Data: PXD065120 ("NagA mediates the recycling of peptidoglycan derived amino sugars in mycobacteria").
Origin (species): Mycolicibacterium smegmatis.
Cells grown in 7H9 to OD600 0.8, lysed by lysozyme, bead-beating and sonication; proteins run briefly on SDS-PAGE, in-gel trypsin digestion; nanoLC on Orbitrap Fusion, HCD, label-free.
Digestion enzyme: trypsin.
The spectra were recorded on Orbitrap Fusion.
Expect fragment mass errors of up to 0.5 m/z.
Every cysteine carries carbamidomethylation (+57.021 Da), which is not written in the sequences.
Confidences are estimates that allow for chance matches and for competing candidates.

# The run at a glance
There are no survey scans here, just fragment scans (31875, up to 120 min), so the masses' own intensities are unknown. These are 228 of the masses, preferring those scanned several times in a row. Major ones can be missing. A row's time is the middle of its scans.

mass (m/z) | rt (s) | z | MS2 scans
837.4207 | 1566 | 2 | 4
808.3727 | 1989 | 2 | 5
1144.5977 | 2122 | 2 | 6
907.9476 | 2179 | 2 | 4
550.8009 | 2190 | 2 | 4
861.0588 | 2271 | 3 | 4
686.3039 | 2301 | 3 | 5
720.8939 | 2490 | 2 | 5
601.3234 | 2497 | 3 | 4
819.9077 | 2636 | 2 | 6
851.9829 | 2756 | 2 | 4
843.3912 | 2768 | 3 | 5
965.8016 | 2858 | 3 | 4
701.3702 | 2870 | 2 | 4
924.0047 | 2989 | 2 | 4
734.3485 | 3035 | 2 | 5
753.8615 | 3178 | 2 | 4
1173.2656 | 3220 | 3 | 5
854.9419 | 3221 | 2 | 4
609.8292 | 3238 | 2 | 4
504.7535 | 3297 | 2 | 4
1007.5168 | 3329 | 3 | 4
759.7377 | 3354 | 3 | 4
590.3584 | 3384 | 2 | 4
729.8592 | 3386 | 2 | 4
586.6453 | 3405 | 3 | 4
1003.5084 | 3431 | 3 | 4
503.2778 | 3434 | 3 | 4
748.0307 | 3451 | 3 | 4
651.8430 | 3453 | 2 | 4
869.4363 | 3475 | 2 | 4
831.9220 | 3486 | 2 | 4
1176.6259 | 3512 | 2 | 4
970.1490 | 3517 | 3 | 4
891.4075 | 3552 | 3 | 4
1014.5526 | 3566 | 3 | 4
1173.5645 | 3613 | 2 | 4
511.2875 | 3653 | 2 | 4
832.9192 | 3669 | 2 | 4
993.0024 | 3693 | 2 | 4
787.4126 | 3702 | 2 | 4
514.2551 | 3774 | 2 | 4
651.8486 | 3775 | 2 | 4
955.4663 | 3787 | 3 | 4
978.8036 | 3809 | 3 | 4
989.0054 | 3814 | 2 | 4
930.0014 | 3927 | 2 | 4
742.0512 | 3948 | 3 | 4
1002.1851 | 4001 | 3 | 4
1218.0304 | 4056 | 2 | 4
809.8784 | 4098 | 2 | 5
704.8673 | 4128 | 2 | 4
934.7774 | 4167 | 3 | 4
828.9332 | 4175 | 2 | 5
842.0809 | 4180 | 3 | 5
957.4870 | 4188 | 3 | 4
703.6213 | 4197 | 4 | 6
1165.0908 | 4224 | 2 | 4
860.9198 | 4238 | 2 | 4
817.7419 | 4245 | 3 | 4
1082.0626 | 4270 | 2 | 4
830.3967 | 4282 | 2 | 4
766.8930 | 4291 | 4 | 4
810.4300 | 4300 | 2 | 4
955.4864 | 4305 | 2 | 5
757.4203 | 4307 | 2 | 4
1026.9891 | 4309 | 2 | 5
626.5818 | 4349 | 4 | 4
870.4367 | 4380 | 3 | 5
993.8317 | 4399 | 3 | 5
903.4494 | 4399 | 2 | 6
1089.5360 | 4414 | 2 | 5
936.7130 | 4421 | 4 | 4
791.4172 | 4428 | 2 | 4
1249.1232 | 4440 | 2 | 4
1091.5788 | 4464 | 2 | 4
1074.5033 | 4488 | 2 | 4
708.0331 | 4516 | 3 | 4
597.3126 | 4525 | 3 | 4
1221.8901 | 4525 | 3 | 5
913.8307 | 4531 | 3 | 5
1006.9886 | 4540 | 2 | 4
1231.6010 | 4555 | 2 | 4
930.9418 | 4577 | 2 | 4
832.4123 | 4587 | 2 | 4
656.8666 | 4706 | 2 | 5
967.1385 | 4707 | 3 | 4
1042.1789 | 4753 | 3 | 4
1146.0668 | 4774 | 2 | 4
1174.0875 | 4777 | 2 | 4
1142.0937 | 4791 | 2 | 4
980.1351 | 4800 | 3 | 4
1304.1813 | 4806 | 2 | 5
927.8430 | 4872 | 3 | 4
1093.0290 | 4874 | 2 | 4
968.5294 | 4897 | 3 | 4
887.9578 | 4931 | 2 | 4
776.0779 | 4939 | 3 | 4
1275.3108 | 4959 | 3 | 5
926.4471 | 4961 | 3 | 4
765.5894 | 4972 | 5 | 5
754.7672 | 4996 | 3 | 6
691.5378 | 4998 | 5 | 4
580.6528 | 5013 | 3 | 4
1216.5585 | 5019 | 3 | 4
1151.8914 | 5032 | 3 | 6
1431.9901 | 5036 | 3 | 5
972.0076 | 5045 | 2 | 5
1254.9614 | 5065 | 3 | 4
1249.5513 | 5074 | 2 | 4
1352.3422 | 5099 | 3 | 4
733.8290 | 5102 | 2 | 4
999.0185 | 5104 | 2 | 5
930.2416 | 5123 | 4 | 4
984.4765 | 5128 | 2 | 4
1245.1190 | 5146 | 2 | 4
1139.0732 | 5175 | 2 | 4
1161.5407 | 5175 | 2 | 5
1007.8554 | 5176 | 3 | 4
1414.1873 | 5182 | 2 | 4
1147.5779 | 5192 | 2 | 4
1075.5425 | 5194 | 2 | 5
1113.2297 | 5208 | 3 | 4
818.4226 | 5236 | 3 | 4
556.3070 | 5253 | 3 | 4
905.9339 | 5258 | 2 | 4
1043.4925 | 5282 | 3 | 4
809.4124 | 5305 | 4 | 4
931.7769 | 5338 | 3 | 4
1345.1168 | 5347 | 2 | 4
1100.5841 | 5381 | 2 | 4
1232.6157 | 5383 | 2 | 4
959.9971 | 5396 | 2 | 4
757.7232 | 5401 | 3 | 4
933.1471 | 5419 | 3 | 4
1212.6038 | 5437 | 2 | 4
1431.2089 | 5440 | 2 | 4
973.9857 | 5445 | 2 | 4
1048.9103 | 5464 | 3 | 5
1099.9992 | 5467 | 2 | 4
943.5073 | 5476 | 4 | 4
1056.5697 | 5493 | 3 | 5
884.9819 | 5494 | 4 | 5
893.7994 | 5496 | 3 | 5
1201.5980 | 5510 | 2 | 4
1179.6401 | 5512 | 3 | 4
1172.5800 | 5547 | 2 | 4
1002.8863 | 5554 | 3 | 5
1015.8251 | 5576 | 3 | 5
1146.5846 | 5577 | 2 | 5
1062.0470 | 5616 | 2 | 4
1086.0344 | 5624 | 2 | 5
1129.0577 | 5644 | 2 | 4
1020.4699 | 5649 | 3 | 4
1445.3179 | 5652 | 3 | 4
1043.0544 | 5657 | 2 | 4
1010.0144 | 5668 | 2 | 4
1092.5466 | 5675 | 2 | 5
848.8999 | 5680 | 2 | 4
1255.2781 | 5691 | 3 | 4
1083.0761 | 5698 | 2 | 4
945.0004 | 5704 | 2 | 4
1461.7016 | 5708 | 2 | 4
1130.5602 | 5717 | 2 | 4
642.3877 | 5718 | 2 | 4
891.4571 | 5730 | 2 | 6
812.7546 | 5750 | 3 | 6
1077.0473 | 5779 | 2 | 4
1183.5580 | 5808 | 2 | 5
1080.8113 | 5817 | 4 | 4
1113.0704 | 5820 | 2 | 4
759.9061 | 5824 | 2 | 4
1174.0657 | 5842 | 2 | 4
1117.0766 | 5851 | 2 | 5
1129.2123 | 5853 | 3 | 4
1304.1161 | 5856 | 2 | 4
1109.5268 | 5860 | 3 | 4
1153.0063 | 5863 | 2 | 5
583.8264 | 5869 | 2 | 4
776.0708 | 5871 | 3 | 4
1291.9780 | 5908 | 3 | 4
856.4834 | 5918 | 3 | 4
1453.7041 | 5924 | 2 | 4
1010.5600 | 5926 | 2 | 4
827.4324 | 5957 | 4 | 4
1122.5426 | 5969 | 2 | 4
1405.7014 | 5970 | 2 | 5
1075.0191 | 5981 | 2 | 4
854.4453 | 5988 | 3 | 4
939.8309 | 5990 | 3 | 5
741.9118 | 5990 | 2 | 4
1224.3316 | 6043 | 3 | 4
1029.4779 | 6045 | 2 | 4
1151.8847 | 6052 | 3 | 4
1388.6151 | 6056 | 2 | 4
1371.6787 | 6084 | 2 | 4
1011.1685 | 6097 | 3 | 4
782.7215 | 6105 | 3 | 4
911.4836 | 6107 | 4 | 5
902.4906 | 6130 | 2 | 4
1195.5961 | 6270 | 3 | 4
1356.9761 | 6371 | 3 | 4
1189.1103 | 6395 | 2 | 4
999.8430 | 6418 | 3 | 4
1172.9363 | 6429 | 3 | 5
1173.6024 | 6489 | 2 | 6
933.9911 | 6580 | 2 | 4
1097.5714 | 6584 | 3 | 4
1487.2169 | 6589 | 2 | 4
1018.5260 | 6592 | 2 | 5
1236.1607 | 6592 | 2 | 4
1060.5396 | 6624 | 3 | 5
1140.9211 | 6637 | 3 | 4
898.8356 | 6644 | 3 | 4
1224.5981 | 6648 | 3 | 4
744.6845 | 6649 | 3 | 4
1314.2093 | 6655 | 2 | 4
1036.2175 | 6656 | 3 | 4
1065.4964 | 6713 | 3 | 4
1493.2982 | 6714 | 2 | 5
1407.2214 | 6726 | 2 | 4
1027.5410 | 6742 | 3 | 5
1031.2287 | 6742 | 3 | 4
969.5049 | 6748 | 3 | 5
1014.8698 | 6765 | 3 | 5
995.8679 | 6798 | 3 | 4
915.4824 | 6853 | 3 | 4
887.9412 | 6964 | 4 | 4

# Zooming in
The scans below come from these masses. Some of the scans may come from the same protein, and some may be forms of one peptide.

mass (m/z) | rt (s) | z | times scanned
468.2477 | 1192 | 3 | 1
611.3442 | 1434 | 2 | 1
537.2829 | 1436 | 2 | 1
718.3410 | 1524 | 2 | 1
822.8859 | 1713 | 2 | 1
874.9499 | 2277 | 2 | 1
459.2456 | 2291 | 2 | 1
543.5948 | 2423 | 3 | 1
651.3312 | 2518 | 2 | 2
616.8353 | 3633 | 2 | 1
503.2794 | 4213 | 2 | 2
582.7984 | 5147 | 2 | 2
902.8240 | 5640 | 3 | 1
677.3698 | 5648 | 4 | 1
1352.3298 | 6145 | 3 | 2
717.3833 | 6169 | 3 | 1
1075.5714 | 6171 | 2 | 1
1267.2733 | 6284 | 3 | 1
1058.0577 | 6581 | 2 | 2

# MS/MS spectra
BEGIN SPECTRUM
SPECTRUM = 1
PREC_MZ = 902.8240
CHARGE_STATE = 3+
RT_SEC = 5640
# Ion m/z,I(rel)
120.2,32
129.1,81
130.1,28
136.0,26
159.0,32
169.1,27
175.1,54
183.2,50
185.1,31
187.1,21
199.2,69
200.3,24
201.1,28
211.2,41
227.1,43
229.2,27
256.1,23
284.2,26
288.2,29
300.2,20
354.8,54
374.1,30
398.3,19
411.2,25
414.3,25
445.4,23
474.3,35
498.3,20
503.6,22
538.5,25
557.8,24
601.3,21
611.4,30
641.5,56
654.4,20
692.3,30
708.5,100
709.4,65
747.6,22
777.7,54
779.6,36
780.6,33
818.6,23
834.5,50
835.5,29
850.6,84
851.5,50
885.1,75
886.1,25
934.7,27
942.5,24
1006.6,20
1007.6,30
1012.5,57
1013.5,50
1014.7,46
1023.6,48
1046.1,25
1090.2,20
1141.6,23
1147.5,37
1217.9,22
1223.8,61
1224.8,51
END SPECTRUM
Best candidate: LIADKM[+15.9949]FDEFKEPLYAAPPLLLR
Conf.: high, 99%
Peak labels: y1 = 175.1; y2 = 288.2; y3^2 = 201.1; y5 = 611.4; y6 = 708.5; y6^2 = 354.8; y7 = 779.6; y8 = 850.6; y11 = 1223.8; y19^2 = 1147.5; b2 = 227.1; a2 = 199.2; imm F = 120.2; imm Y = 136.0; y8 isotope = 851.5; y11 isotope = 1224.8

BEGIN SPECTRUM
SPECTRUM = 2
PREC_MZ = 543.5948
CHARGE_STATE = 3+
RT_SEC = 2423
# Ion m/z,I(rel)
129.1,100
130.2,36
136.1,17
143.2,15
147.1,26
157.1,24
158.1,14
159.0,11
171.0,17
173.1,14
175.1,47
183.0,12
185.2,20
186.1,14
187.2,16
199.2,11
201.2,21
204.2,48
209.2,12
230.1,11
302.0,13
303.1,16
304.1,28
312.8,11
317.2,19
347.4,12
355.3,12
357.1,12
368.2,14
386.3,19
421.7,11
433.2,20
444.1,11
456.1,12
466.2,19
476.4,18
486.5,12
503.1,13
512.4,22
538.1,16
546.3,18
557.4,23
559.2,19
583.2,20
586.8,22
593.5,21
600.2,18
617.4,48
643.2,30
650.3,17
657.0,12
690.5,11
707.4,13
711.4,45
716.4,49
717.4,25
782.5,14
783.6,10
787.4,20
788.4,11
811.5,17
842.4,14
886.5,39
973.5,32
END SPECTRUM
Best candidate: STHDAAQMAVAIEER
Conf.: high, 99%
Peak labels: y1 = 175.1; y2 = 304.1; y3 = 433.2; y4 = 546.3; y5 = 617.4; y6 = 716.4; y7 = 787.4; y10^2 = 559.2; b6 = 583.2; b7 = 711.4; b8 = 842.4; b8^2 = 421.7; y1-H2O = 157.1; b7-H2O^2 = 347.4; y6 isotope = 717.4; y7 isotope = 788.4

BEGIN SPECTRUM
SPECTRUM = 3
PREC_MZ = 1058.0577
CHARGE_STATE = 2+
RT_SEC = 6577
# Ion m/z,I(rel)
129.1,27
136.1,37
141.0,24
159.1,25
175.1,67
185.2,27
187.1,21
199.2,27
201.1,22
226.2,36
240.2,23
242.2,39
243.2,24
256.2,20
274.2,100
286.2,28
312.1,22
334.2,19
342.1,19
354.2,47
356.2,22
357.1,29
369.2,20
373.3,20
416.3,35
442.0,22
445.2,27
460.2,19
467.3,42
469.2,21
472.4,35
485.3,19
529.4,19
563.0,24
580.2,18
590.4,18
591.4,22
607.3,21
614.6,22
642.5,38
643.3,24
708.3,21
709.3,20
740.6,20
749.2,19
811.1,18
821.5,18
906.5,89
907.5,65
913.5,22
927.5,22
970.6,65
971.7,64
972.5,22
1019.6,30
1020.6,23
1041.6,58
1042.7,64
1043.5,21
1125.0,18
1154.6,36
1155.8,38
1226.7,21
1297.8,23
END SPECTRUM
Best candidate: GDLAEFADAALAGGVDLIQLR
Conf.: high, 99%
Peak labels: y1 = 175.1; y3 = 416.3; y4 = 529.4; y5 = 642.5; y8 = 913.5; y9 = 970.6; y10 = 1041.6; y11 = 1154.6; b3 = 286.2; b4 = 357.1

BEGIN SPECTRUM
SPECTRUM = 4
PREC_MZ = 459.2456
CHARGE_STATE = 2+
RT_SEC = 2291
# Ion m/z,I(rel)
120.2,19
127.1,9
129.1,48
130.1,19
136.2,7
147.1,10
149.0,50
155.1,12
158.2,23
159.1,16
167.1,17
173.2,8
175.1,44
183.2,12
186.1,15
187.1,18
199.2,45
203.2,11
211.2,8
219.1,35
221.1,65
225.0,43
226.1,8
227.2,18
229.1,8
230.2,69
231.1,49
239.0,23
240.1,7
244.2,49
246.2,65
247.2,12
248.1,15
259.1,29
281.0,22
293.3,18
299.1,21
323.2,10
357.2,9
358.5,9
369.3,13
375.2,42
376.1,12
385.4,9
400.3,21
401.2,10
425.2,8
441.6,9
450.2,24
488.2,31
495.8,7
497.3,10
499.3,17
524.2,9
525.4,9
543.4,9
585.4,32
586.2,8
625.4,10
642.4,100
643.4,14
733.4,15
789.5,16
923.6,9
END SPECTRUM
Best candidate: QFGPLEAR
Conf.: high, 99%
Peak labels: y1 = 175.1; y2 = 246.2; y3 = 375.2; y4 = 488.2; y5 = 585.4; y5^2 = 293.3; y6 = 642.4; y7 = 789.5; b5 = 543.4; y2-NH3 = 229.1; y3-H2O = 357.2; b2-NH3 = 259.1; a2 = 248.1; precursor-H2O^2 = 450.2; y3 isotope = 376.1; y5 isotope = 586.2; y6 isotope = 643.4

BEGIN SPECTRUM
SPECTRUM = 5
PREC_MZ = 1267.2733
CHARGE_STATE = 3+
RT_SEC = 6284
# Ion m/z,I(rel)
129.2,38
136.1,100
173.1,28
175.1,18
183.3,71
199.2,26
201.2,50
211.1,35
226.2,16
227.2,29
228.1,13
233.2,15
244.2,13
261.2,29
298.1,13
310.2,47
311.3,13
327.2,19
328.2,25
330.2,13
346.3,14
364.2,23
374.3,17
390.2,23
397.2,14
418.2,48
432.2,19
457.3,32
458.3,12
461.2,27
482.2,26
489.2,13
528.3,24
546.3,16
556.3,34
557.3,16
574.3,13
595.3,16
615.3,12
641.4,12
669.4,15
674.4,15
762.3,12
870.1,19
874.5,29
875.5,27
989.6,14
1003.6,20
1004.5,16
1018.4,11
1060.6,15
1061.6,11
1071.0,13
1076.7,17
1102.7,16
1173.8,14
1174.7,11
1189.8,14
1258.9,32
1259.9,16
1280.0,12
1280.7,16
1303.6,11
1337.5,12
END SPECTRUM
Best candidate: AEYPLPETEVINYEVVTDKPWSGFNYYLGDYK
Conf.: fairly high, 90%
Peak labels: y2 = 310.2; y4 = 482.2; y5 = 595.3; y18^2 = 1076.7; b2 = 201.2; b3 = 364.2; b4 = 461.2; b5 = 574.3; y1-H2O = 129.2; b5-H2O = 556.3; a2 = 173.1; a5 = 546.3; imm Y = 136.1; b5-H2O isotope = 557.3

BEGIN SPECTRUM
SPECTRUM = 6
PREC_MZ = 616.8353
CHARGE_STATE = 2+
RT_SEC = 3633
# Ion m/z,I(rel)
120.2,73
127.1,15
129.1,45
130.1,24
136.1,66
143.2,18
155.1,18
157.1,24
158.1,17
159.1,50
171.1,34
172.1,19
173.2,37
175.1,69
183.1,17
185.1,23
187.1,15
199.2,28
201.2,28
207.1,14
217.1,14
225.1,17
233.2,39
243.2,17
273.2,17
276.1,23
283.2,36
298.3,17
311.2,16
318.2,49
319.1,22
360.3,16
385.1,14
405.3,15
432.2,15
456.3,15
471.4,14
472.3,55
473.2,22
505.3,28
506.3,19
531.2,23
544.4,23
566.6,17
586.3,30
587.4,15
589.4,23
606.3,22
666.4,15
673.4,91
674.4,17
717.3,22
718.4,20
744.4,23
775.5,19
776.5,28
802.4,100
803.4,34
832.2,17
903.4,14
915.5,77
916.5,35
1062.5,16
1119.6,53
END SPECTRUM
Best candidate: IGFLESNPVTR
Conf.: high, 99%
Peak labels: y1 = 175.1; y2 = 276.1; y4 = 472.3; y5 = 586.3; y6 = 673.4; y7 = 802.4; y8 = 915.5; y9 = 1062.5; y10 = 1119.6; b2 = 171.1; b3 = 318.2; y1-H2O = 157.1; b7-NH3 = 744.4; a2 = 143.2; imm F = 120.2; y4 isotope = 473.2; y5 isotope = 587.4; y6 isotope = 674.4; y7 isotope = 803.4; y8 isotope = 916.5

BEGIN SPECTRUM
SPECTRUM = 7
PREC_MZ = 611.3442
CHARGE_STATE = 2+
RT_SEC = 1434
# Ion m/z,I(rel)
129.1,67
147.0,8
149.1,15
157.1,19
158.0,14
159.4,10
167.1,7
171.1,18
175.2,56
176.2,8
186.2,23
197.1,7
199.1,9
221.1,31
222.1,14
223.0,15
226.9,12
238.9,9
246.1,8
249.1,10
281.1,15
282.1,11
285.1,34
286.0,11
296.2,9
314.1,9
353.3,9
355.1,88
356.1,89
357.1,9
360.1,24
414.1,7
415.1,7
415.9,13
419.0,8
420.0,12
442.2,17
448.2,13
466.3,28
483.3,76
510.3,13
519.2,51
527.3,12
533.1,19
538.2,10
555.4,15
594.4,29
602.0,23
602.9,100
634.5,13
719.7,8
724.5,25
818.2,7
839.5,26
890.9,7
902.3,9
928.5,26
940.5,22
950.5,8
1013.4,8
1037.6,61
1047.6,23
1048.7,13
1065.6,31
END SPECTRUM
Best candidate: RHGALLAVNDR
Conf.: high, 99%
Peak labels: y1 = 175.2; y9 = 928.5; y10 = 1065.6; b10 = 1047.6; y1-H2O = 157.1; a1 = 129.1; b10 isotope = 1048.7

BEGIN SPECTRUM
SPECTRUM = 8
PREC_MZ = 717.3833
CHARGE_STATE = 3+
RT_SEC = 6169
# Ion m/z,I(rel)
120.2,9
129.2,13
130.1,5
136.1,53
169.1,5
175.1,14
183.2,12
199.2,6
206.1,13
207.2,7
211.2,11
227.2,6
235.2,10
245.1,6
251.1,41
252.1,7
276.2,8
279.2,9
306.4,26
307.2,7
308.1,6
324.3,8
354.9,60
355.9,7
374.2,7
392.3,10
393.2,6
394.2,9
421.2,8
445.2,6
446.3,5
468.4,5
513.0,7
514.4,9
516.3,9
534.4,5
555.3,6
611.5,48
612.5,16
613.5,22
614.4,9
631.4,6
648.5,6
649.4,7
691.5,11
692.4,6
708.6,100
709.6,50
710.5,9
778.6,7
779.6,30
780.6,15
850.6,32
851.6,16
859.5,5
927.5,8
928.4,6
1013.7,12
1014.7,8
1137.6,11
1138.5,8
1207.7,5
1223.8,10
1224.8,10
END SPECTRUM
Against scan 1, the neutral mass is about 556.32 Da lighter. Recurring here: that scan's y1, y5, y6, y6^2, y7, y8 and y11.
Best candidate: MFDEFKEPLYAAPPLLLR
Conf.: high, 99%
Peak labels: y1 = 175.1; y4 = 514.4; y5 = 611.5; y5^2 = 306.4; y6 = 708.6; y6^2 = 354.9; y7 = 779.6; y8 = 850.6; y9 = 1013.7; y11 = 1223.8; b2 = 279.2; b3 = 394.2; b7 = 927.5; b8^2 = 513.0; b9 = 1137.6; y6-NH3 = 691.5; a2 = 251.1; imm F = 120.2; imm Y = 136.1; y6-NH3 isotope = 692.4; y6 isotope = 709.6; y7 isotope = 780.6; y8 isotope = 851.6; b7 isotope = 928.4; y9 isotope = 1014.7; b9 isotope = 1138.5

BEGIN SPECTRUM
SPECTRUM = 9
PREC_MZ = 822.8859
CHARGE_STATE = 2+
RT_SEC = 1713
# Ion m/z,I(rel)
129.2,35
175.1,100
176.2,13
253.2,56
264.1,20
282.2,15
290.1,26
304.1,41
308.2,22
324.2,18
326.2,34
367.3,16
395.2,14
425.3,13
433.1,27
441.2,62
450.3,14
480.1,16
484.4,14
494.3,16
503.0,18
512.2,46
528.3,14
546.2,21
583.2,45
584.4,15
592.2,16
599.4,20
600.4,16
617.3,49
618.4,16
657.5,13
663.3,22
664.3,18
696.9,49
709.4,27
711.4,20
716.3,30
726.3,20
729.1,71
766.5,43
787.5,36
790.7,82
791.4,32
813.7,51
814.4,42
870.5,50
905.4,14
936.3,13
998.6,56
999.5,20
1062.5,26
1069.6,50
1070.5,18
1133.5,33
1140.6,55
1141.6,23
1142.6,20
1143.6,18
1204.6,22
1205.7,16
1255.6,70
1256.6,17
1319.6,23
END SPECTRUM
Compared with scan 2, this peptide measures about 15.99 Da heavier. Recurring here: that scan's b7, y1, y2, y3, y4, y5, y6 and y7.
Best candidate: STHDAAQM[+15.9949]AVAIEER
Conf.: high, 99%
Peak labels: y1 = 175.1; y2 = 304.1; y3 = 433.1; y4 = 546.2; y5 = 617.3; y6 = 716.3; y7 = 787.5; y9 = 1062.5; y10 = 1133.5; y11 = 1204.6; y12 = 1319.6; y13^2 = 729.1; b3 = 326.2; b4 = 441.2; b5 = 512.2; b6 = 583.2; b7 = 711.4; y4-H2O = 528.3; y5-H2O = 599.4; b3-H2O = 308.2; b5-H2O = 494.3; precursor-H2O^2 = 813.7; b6 isotope = 584.4; y5 isotope = 618.4; y11 isotope = 1205.7

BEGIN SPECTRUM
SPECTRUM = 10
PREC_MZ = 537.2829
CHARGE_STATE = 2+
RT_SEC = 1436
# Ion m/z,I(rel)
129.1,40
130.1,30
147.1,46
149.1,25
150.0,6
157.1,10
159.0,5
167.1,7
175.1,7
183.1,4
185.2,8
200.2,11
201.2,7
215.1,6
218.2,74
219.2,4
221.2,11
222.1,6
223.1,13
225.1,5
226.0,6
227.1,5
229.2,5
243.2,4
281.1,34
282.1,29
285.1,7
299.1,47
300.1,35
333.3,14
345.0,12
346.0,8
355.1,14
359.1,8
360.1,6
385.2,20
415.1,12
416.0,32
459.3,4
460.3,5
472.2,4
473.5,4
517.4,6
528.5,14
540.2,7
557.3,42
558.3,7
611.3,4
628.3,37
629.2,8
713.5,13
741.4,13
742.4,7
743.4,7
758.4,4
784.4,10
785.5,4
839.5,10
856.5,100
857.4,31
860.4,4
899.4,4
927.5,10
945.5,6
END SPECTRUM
Best candidate: RIDGDALDAK
Conf.: high, 99%
Peak labels: y1 = 147.1; y2 = 218.2; y3 = 333.3; y5 = 517.4; y9^2 = 459.3; b3 = 385.2; b5 = 557.3; b6 = 628.3; b7 = 741.4; b8 = 856.5; b9 = 927.5; y2-H2O = 200.2; b5-NH3 = 540.2; b6-NH3 = 611.3; b8-NH3 = 839.5; a1 = 129.1; precursor-H2O^2 = 528.5; b5 isotope = 558.3; b6 isotope = 629.2; b7 isotope = 742.4; b8 isotope = 857.4

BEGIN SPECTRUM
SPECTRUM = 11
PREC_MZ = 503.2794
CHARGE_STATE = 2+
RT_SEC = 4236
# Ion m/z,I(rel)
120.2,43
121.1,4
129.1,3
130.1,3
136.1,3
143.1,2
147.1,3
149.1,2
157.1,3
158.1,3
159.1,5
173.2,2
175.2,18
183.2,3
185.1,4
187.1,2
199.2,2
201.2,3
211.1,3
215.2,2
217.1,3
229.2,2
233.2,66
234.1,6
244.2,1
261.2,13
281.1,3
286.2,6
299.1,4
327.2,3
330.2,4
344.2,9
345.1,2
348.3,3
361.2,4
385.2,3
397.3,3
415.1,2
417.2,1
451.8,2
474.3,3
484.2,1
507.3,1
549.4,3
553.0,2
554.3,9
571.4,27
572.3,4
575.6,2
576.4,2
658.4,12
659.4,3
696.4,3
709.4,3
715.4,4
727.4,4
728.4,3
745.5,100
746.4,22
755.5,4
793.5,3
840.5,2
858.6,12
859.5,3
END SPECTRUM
Best candidate: FLSSPLWR
Conf.: high, 99%
Peak labels: y1 = 175.2; y2 = 361.2; y3 = 474.3; y4 = 571.4; y4^2 = 286.2; y5 = 658.4; y6 = 745.5; y7 = 858.6; b2 = 261.2; b3 = 348.3; y1-H2O = 157.1; y2-NH3 = 344.2; y4-NH3 = 554.3; y6-H2O = 727.4; y7-H2O = 840.5; b3-H2O = 330.2; a2 = 233.2; imm W = 159.1; y4 isotope = 572.3; y5 isotope = 659.4; y6 isotope = 746.4; y7 isotope = 859.5

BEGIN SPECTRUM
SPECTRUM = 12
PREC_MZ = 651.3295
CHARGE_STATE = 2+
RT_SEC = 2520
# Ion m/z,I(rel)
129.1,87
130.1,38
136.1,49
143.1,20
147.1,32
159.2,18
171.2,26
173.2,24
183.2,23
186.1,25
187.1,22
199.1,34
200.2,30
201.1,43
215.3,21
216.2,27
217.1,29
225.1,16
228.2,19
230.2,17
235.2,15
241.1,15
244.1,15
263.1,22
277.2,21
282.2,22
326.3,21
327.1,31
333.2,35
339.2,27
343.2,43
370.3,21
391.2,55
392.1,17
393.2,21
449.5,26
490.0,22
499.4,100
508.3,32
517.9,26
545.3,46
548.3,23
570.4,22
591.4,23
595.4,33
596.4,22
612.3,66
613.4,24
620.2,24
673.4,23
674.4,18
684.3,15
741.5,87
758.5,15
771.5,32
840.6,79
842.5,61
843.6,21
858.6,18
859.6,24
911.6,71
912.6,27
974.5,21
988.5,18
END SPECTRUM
Best candidate: M[+15.9949]DQAVELPVQR
Conf.: high, 99%
Peak labels: y4 = 499.4; y5 = 612.3; y6 = 741.5; y7 = 840.6; y8 = 911.6; b2 = 263.1; b3 = 391.2; b6-NH3 = 673.4; a2 = 235.2; b3 isotope = 392.1; y5 isotope = 613.4; y8 isotope = 912.6

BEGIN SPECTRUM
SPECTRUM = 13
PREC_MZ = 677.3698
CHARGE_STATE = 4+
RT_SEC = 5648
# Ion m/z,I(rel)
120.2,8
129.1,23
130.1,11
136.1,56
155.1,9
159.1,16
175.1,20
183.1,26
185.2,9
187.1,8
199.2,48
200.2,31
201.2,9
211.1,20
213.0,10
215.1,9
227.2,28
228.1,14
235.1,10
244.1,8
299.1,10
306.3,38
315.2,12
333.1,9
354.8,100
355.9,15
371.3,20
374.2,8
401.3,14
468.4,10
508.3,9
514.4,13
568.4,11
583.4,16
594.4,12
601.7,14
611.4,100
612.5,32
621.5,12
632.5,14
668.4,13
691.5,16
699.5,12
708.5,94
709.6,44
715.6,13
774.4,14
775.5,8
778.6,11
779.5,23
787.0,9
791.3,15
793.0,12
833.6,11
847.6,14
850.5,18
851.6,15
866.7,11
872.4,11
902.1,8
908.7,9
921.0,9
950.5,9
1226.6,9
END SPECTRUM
The same neutral mass as scan 1, in a different charge state and at about the same time. The peaks in common include that scan's b2, y1, y5, y6, y6^2, y7 and y8.
Best candidate: LIADKM[+15.9949]FDEFKEPLYAAPPLLLR
Conf.: high, 99%
Peak labels: y1 = 175.1; y3 = 401.3; y4 = 514.4; y5 = 611.4; y5^2 = 306.3; y6 = 708.5; y6^2 = 354.8; y7 = 779.5; y8 = 850.5; b2 = 227.2; b8 = 950.5; b10 = 1226.6; b13^2 = 791.3; b14^2 = 847.6; y5-NH3 = 594.4; y6-NH3 = 691.5; a2 = 199.2; imm F = 120.2; imm Y = 136.1; y6 isotope = 709.6

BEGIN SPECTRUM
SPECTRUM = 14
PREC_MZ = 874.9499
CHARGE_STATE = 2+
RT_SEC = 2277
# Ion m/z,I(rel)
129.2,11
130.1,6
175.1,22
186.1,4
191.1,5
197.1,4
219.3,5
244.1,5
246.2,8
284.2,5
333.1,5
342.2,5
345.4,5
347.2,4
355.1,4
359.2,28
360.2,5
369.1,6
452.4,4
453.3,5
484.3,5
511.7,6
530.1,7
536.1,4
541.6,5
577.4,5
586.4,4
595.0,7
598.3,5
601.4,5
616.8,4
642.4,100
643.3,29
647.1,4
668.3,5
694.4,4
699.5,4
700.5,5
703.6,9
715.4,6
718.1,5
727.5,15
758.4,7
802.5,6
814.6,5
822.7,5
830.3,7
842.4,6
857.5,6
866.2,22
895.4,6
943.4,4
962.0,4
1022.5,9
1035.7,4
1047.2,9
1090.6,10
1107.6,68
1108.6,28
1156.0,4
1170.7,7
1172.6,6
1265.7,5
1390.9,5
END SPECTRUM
Best candidate: RVVENEPAPDPADLAR
Conf.: high, 99%
Peak labels: y1 = 175.1; y2 = 246.2; y3 = 359.2; y6 = 642.4; y10 = 1022.5; y10^2 = 511.7; y12 = 1265.7; b3 = 355.1; b4 = 484.3; b5 = 598.3; b6 = 727.5; b8 = 895.4; b10 = 1107.6; y3-NH3 = 342.2; b10-NH3 = 1090.6; a1 = 129.2; a6 = 699.5; precursor-H2O^2 = 866.2; y3 isotope = 360.2; y6 isotope = 643.3; b10 isotope = 1108.6

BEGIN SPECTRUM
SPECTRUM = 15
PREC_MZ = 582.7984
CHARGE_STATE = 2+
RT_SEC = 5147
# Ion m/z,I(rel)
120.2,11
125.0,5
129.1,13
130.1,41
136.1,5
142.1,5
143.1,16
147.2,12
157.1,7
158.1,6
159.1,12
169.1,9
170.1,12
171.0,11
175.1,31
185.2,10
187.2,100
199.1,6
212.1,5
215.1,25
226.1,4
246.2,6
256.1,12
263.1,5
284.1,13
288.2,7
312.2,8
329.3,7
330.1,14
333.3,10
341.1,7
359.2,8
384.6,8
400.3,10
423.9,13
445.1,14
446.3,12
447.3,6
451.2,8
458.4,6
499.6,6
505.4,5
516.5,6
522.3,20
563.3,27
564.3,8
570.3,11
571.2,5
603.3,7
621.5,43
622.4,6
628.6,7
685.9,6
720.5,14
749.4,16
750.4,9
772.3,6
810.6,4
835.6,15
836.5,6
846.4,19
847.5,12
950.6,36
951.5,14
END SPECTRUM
Best candidate: DVDDVVAYLR
Conf.: high, 99%
Peak labels: y1 = 175.1; y2 = 288.2; y3 = 451.2; y4 = 522.3; y5 = 621.5; y6 = 720.5; y7 = 835.6; y8 = 950.6; b2 = 215.1; b3 = 330.1; b4 = 445.1; y1-H2O = 157.1; y5-H2O = 603.3; b3-H2O = 312.2; a2 = 187.2; imm Y = 136.1; y5 isotope = 622.4; y7 isotope = 836.5; y8 isotope = 951.5

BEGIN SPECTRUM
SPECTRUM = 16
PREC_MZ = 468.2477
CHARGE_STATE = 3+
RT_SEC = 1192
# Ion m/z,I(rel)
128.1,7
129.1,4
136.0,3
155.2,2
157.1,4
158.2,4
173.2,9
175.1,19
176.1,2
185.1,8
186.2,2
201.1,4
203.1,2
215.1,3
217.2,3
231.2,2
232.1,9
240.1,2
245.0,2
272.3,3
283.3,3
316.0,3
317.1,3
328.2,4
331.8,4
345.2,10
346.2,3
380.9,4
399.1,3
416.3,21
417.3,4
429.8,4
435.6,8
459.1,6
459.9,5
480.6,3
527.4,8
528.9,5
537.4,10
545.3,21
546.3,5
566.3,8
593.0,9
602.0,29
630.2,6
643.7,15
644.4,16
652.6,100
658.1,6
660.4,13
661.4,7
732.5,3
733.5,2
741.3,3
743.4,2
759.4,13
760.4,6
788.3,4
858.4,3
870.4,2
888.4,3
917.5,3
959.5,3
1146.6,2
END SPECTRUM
Best candidate: VTEREKDEALGR
Conf.: high, 99%
Peak labels: y1 = 175.1; y2 = 232.1; y3 = 345.2; y4 = 416.3; y5 = 545.3; y6 = 660.4; y7 = 788.3; y8 = 917.5; y9^2 = 537.4; y10^2 = 602.0; y11^2 = 652.6; y11^3 = 435.6; b2 = 201.1; b6 = 743.4; b7 = 858.4; b7^2 = 429.8; y1-H2O = 157.1; y2-NH3 = 215.1; y3-NH3 = 328.2; y5-H2O = 527.4; y10-H2O^2 = 593.0; a2 or y3^2 = 173.2; y11-H2O^2 or y11-NH3^2 = 643.7; y4 isotope = 417.3; y5 isotope = 546.3

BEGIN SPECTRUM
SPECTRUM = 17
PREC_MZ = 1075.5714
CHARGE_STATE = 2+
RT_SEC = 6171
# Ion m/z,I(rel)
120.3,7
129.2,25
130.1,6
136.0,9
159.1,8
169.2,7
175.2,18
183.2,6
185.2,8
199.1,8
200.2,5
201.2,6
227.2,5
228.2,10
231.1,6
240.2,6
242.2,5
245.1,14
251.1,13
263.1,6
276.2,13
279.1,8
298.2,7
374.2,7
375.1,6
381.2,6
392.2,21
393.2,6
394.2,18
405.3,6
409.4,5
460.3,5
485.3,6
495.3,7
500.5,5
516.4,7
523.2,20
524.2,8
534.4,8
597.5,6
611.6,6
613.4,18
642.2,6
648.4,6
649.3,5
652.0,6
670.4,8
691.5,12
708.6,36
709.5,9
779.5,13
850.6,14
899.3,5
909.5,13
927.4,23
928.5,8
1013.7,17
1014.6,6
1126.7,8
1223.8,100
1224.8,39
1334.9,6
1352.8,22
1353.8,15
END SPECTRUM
Same neutral mass as scan 8, at another charge and at about the same time. Recurring here: that scan's b7, y1, y5, y6, y7, y8, y9 and y11.
Best candidate: MFDEFKEPLYAAPPLLLR
Conf.: high, 99%
Peak labels: y1 = 175.2; y5 = 611.6; y6 = 708.6; y7 = 779.5; y8 = 850.6; y9 = 1013.7; y10 = 1126.7; y11 = 1223.8; y12 = 1352.8; b2 = 279.1; b3 = 394.2; b4 = 523.2; b5 = 670.4; b7 = 927.4; y6-NH3 = 691.5; y12-H2O = 1334.9; b7-H2O = 909.5; a2 = 251.1; a4 = 495.3; a5 = 642.2; imm F = 120.3; imm Y = 136.0; b4 isotope = 524.2; y6 isotope = 709.5; b7 isotope = 928.5; y9 isotope = 1014.6; y11 isotope = 1224.8; y12 isotope = 1353.8

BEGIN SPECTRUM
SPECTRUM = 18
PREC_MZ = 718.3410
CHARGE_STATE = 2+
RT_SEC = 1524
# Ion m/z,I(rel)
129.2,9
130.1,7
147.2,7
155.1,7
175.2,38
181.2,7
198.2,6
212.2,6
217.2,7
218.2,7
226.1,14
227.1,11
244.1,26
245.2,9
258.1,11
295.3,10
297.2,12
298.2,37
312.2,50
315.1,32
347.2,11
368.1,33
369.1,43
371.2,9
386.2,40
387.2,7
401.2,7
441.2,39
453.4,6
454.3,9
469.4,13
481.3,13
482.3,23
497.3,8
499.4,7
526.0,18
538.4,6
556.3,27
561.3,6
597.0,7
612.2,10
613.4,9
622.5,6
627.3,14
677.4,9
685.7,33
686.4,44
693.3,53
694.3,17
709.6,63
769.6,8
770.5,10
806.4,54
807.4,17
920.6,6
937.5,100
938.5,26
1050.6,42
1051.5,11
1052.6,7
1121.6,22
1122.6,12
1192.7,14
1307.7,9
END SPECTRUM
Best candidate: QDAAIMLHDEHR
Conf.: high, 99%
Peak labels: y1 = 175.2; y2 = 312.2; y3 = 441.2; y4 = 556.3; y5 = 693.3; y6 = 806.4; y7 = 937.5; y7^2 = 469.4; y8 = 1050.6; y8^2 = 526.0; y9 = 1121.6; y9^2 = 561.3; y10 = 1192.7; y10^2 = 597.0; y11 = 1307.7; b2 = 244.1; b3 = 315.1; b4 = 386.2; b5 = 499.4; y2-NH3 = 295.3; y7-NH3 = 920.6; b2-H2O = 226.1; b3-H2O = 297.2; b3-NH3 = 298.2; b4-H2O = 368.1; b4-NH3 = 369.1; b5-H2O = 481.3; b5-NH3 = 482.3; b6-H2O = 612.2; precursor-H2O^2 = 709.6; b4 isotope = 387.2; y5 isotope = 694.3; y6 isotope = 807.4; y7 isotope = 938.5; y8 isotope = 1051.5; y9 isotope = 1122.6

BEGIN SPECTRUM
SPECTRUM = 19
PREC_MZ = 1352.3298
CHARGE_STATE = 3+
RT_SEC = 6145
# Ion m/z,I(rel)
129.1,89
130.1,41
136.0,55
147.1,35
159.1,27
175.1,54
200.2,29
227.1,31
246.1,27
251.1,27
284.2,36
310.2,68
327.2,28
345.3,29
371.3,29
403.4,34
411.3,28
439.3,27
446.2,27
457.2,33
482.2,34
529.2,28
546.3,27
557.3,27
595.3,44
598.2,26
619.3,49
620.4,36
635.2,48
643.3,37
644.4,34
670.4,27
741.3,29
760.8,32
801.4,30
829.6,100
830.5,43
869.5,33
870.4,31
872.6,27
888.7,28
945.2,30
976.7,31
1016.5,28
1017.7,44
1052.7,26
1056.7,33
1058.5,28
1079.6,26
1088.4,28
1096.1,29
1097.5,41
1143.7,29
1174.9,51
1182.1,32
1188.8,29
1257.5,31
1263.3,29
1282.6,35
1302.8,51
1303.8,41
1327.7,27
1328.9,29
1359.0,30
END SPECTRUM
Compared with scan 5, this peptide measures about 255.17 Da heavier. Recurring here: that scan's y2, y4 and y5. Shifted by that mass: that scan's b3 to 619.3 (b5 here).
Best candidate: VRAEYPLPETEVINYEVVTDKPWSGFNYYLGDYK
Conf.: fairly high, 90%
Peak labels: y1 = 147.1; y2 = 310.2; y4 = 482.2; y5 = 595.3; y14^2 = 869.5; b3 = 327.2; b5 = 619.3; b11^2 = 643.3; y6-NH3 = 741.3; b4-NH3 = 439.3; b22-H2O^2 = 1263.3; imm Y = 136.0; imm W = 159.1

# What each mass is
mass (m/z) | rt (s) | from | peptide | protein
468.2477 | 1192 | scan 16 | VTEREKDEALGR | fadB2
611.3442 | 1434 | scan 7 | RHGALLAVNDR | thiE
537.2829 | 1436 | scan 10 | RIDGDALDAK | ABC Fe3+-siderophores transporter, periplasmic binding protein (A0R0Z4)
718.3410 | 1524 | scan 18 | QDAAIMLHDEHR | CalR9 protein (I7GDS5)
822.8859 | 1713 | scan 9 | STHDAAQM[+15.9949]AVAIEER | thiE
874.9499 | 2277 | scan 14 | RVVENEPAPDPADLAR | CalR9 protein (I7GDS5)
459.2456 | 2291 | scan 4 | QFGPLEAR | thiE
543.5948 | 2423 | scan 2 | STHDAAQMAVAIEER | thiE
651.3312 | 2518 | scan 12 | M[+15.9949]DQAVELPVQR | thiE
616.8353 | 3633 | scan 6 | IGFLESNPVTR | ABC Fe3+-siderophores transporter, periplasmic binding protein (A0R0Z4)
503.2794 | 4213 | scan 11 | FLSSPLWR | CalR9 protein (I7GDS5)
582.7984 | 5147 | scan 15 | DVDDVVAYLR | CalR9 protein (I7GDS5)
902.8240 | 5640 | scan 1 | LIADKM[+15.9949]FDEFKEPLYAAPPLLLR | fadB2
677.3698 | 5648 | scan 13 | LIADKM[+15.9949]FDEFKEPLYAAPPLLLR | fadB2
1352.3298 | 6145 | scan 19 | VRAEYPLPETEVINYEVVTDKPWSGFNYYLGDYK | CalR9 protein (I7GDS5)
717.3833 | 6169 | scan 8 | MFDEFKEPLYAAPPLLLR | fadB2
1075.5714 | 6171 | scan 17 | MFDEFKEPLYAAPPLLLR | fadB2
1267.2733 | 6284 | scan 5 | AEYPLPETEVINYEVVTDKPWSGFNYYLGDYK | CalR9 protein (I7GDS5)
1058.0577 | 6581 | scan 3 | GDLAEFADAALAGGVDLIQLR | thiE

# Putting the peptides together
- Scans 1, 8, 13, 16 and 17: 3 peptides of 3-hydroxybutyryl-CoA dehydrogenase FadB2 (fadB2, I7F734). These scans cover residues 61-72 and 246-268 of its 286 residues.
- Scans 2, 3, 4, 7, 9 and 12: 5 peptides of Thiamine-phosphate synthase (thiE, A0QQK7). These scans cover residues 1-11, 28-48, 57-64, 79-89 and 126-140 of its 227 residues.
- Scans 5, 11, 14, 15, 18 and 19: 6 peptides of CalR9 protein (MSMEI_5112, I7GDS5). These scans cover residues 127-142, 254-287, 399-420 and 436-443 of its 496 residues.
- Scans 6 and 10: 2 peptides of ABC Fe3+-siderophores transporter, periplasmic binding protein (MSMEG_4561, A0R0Z4). These scans cover residues 278-298 of its 340 residues.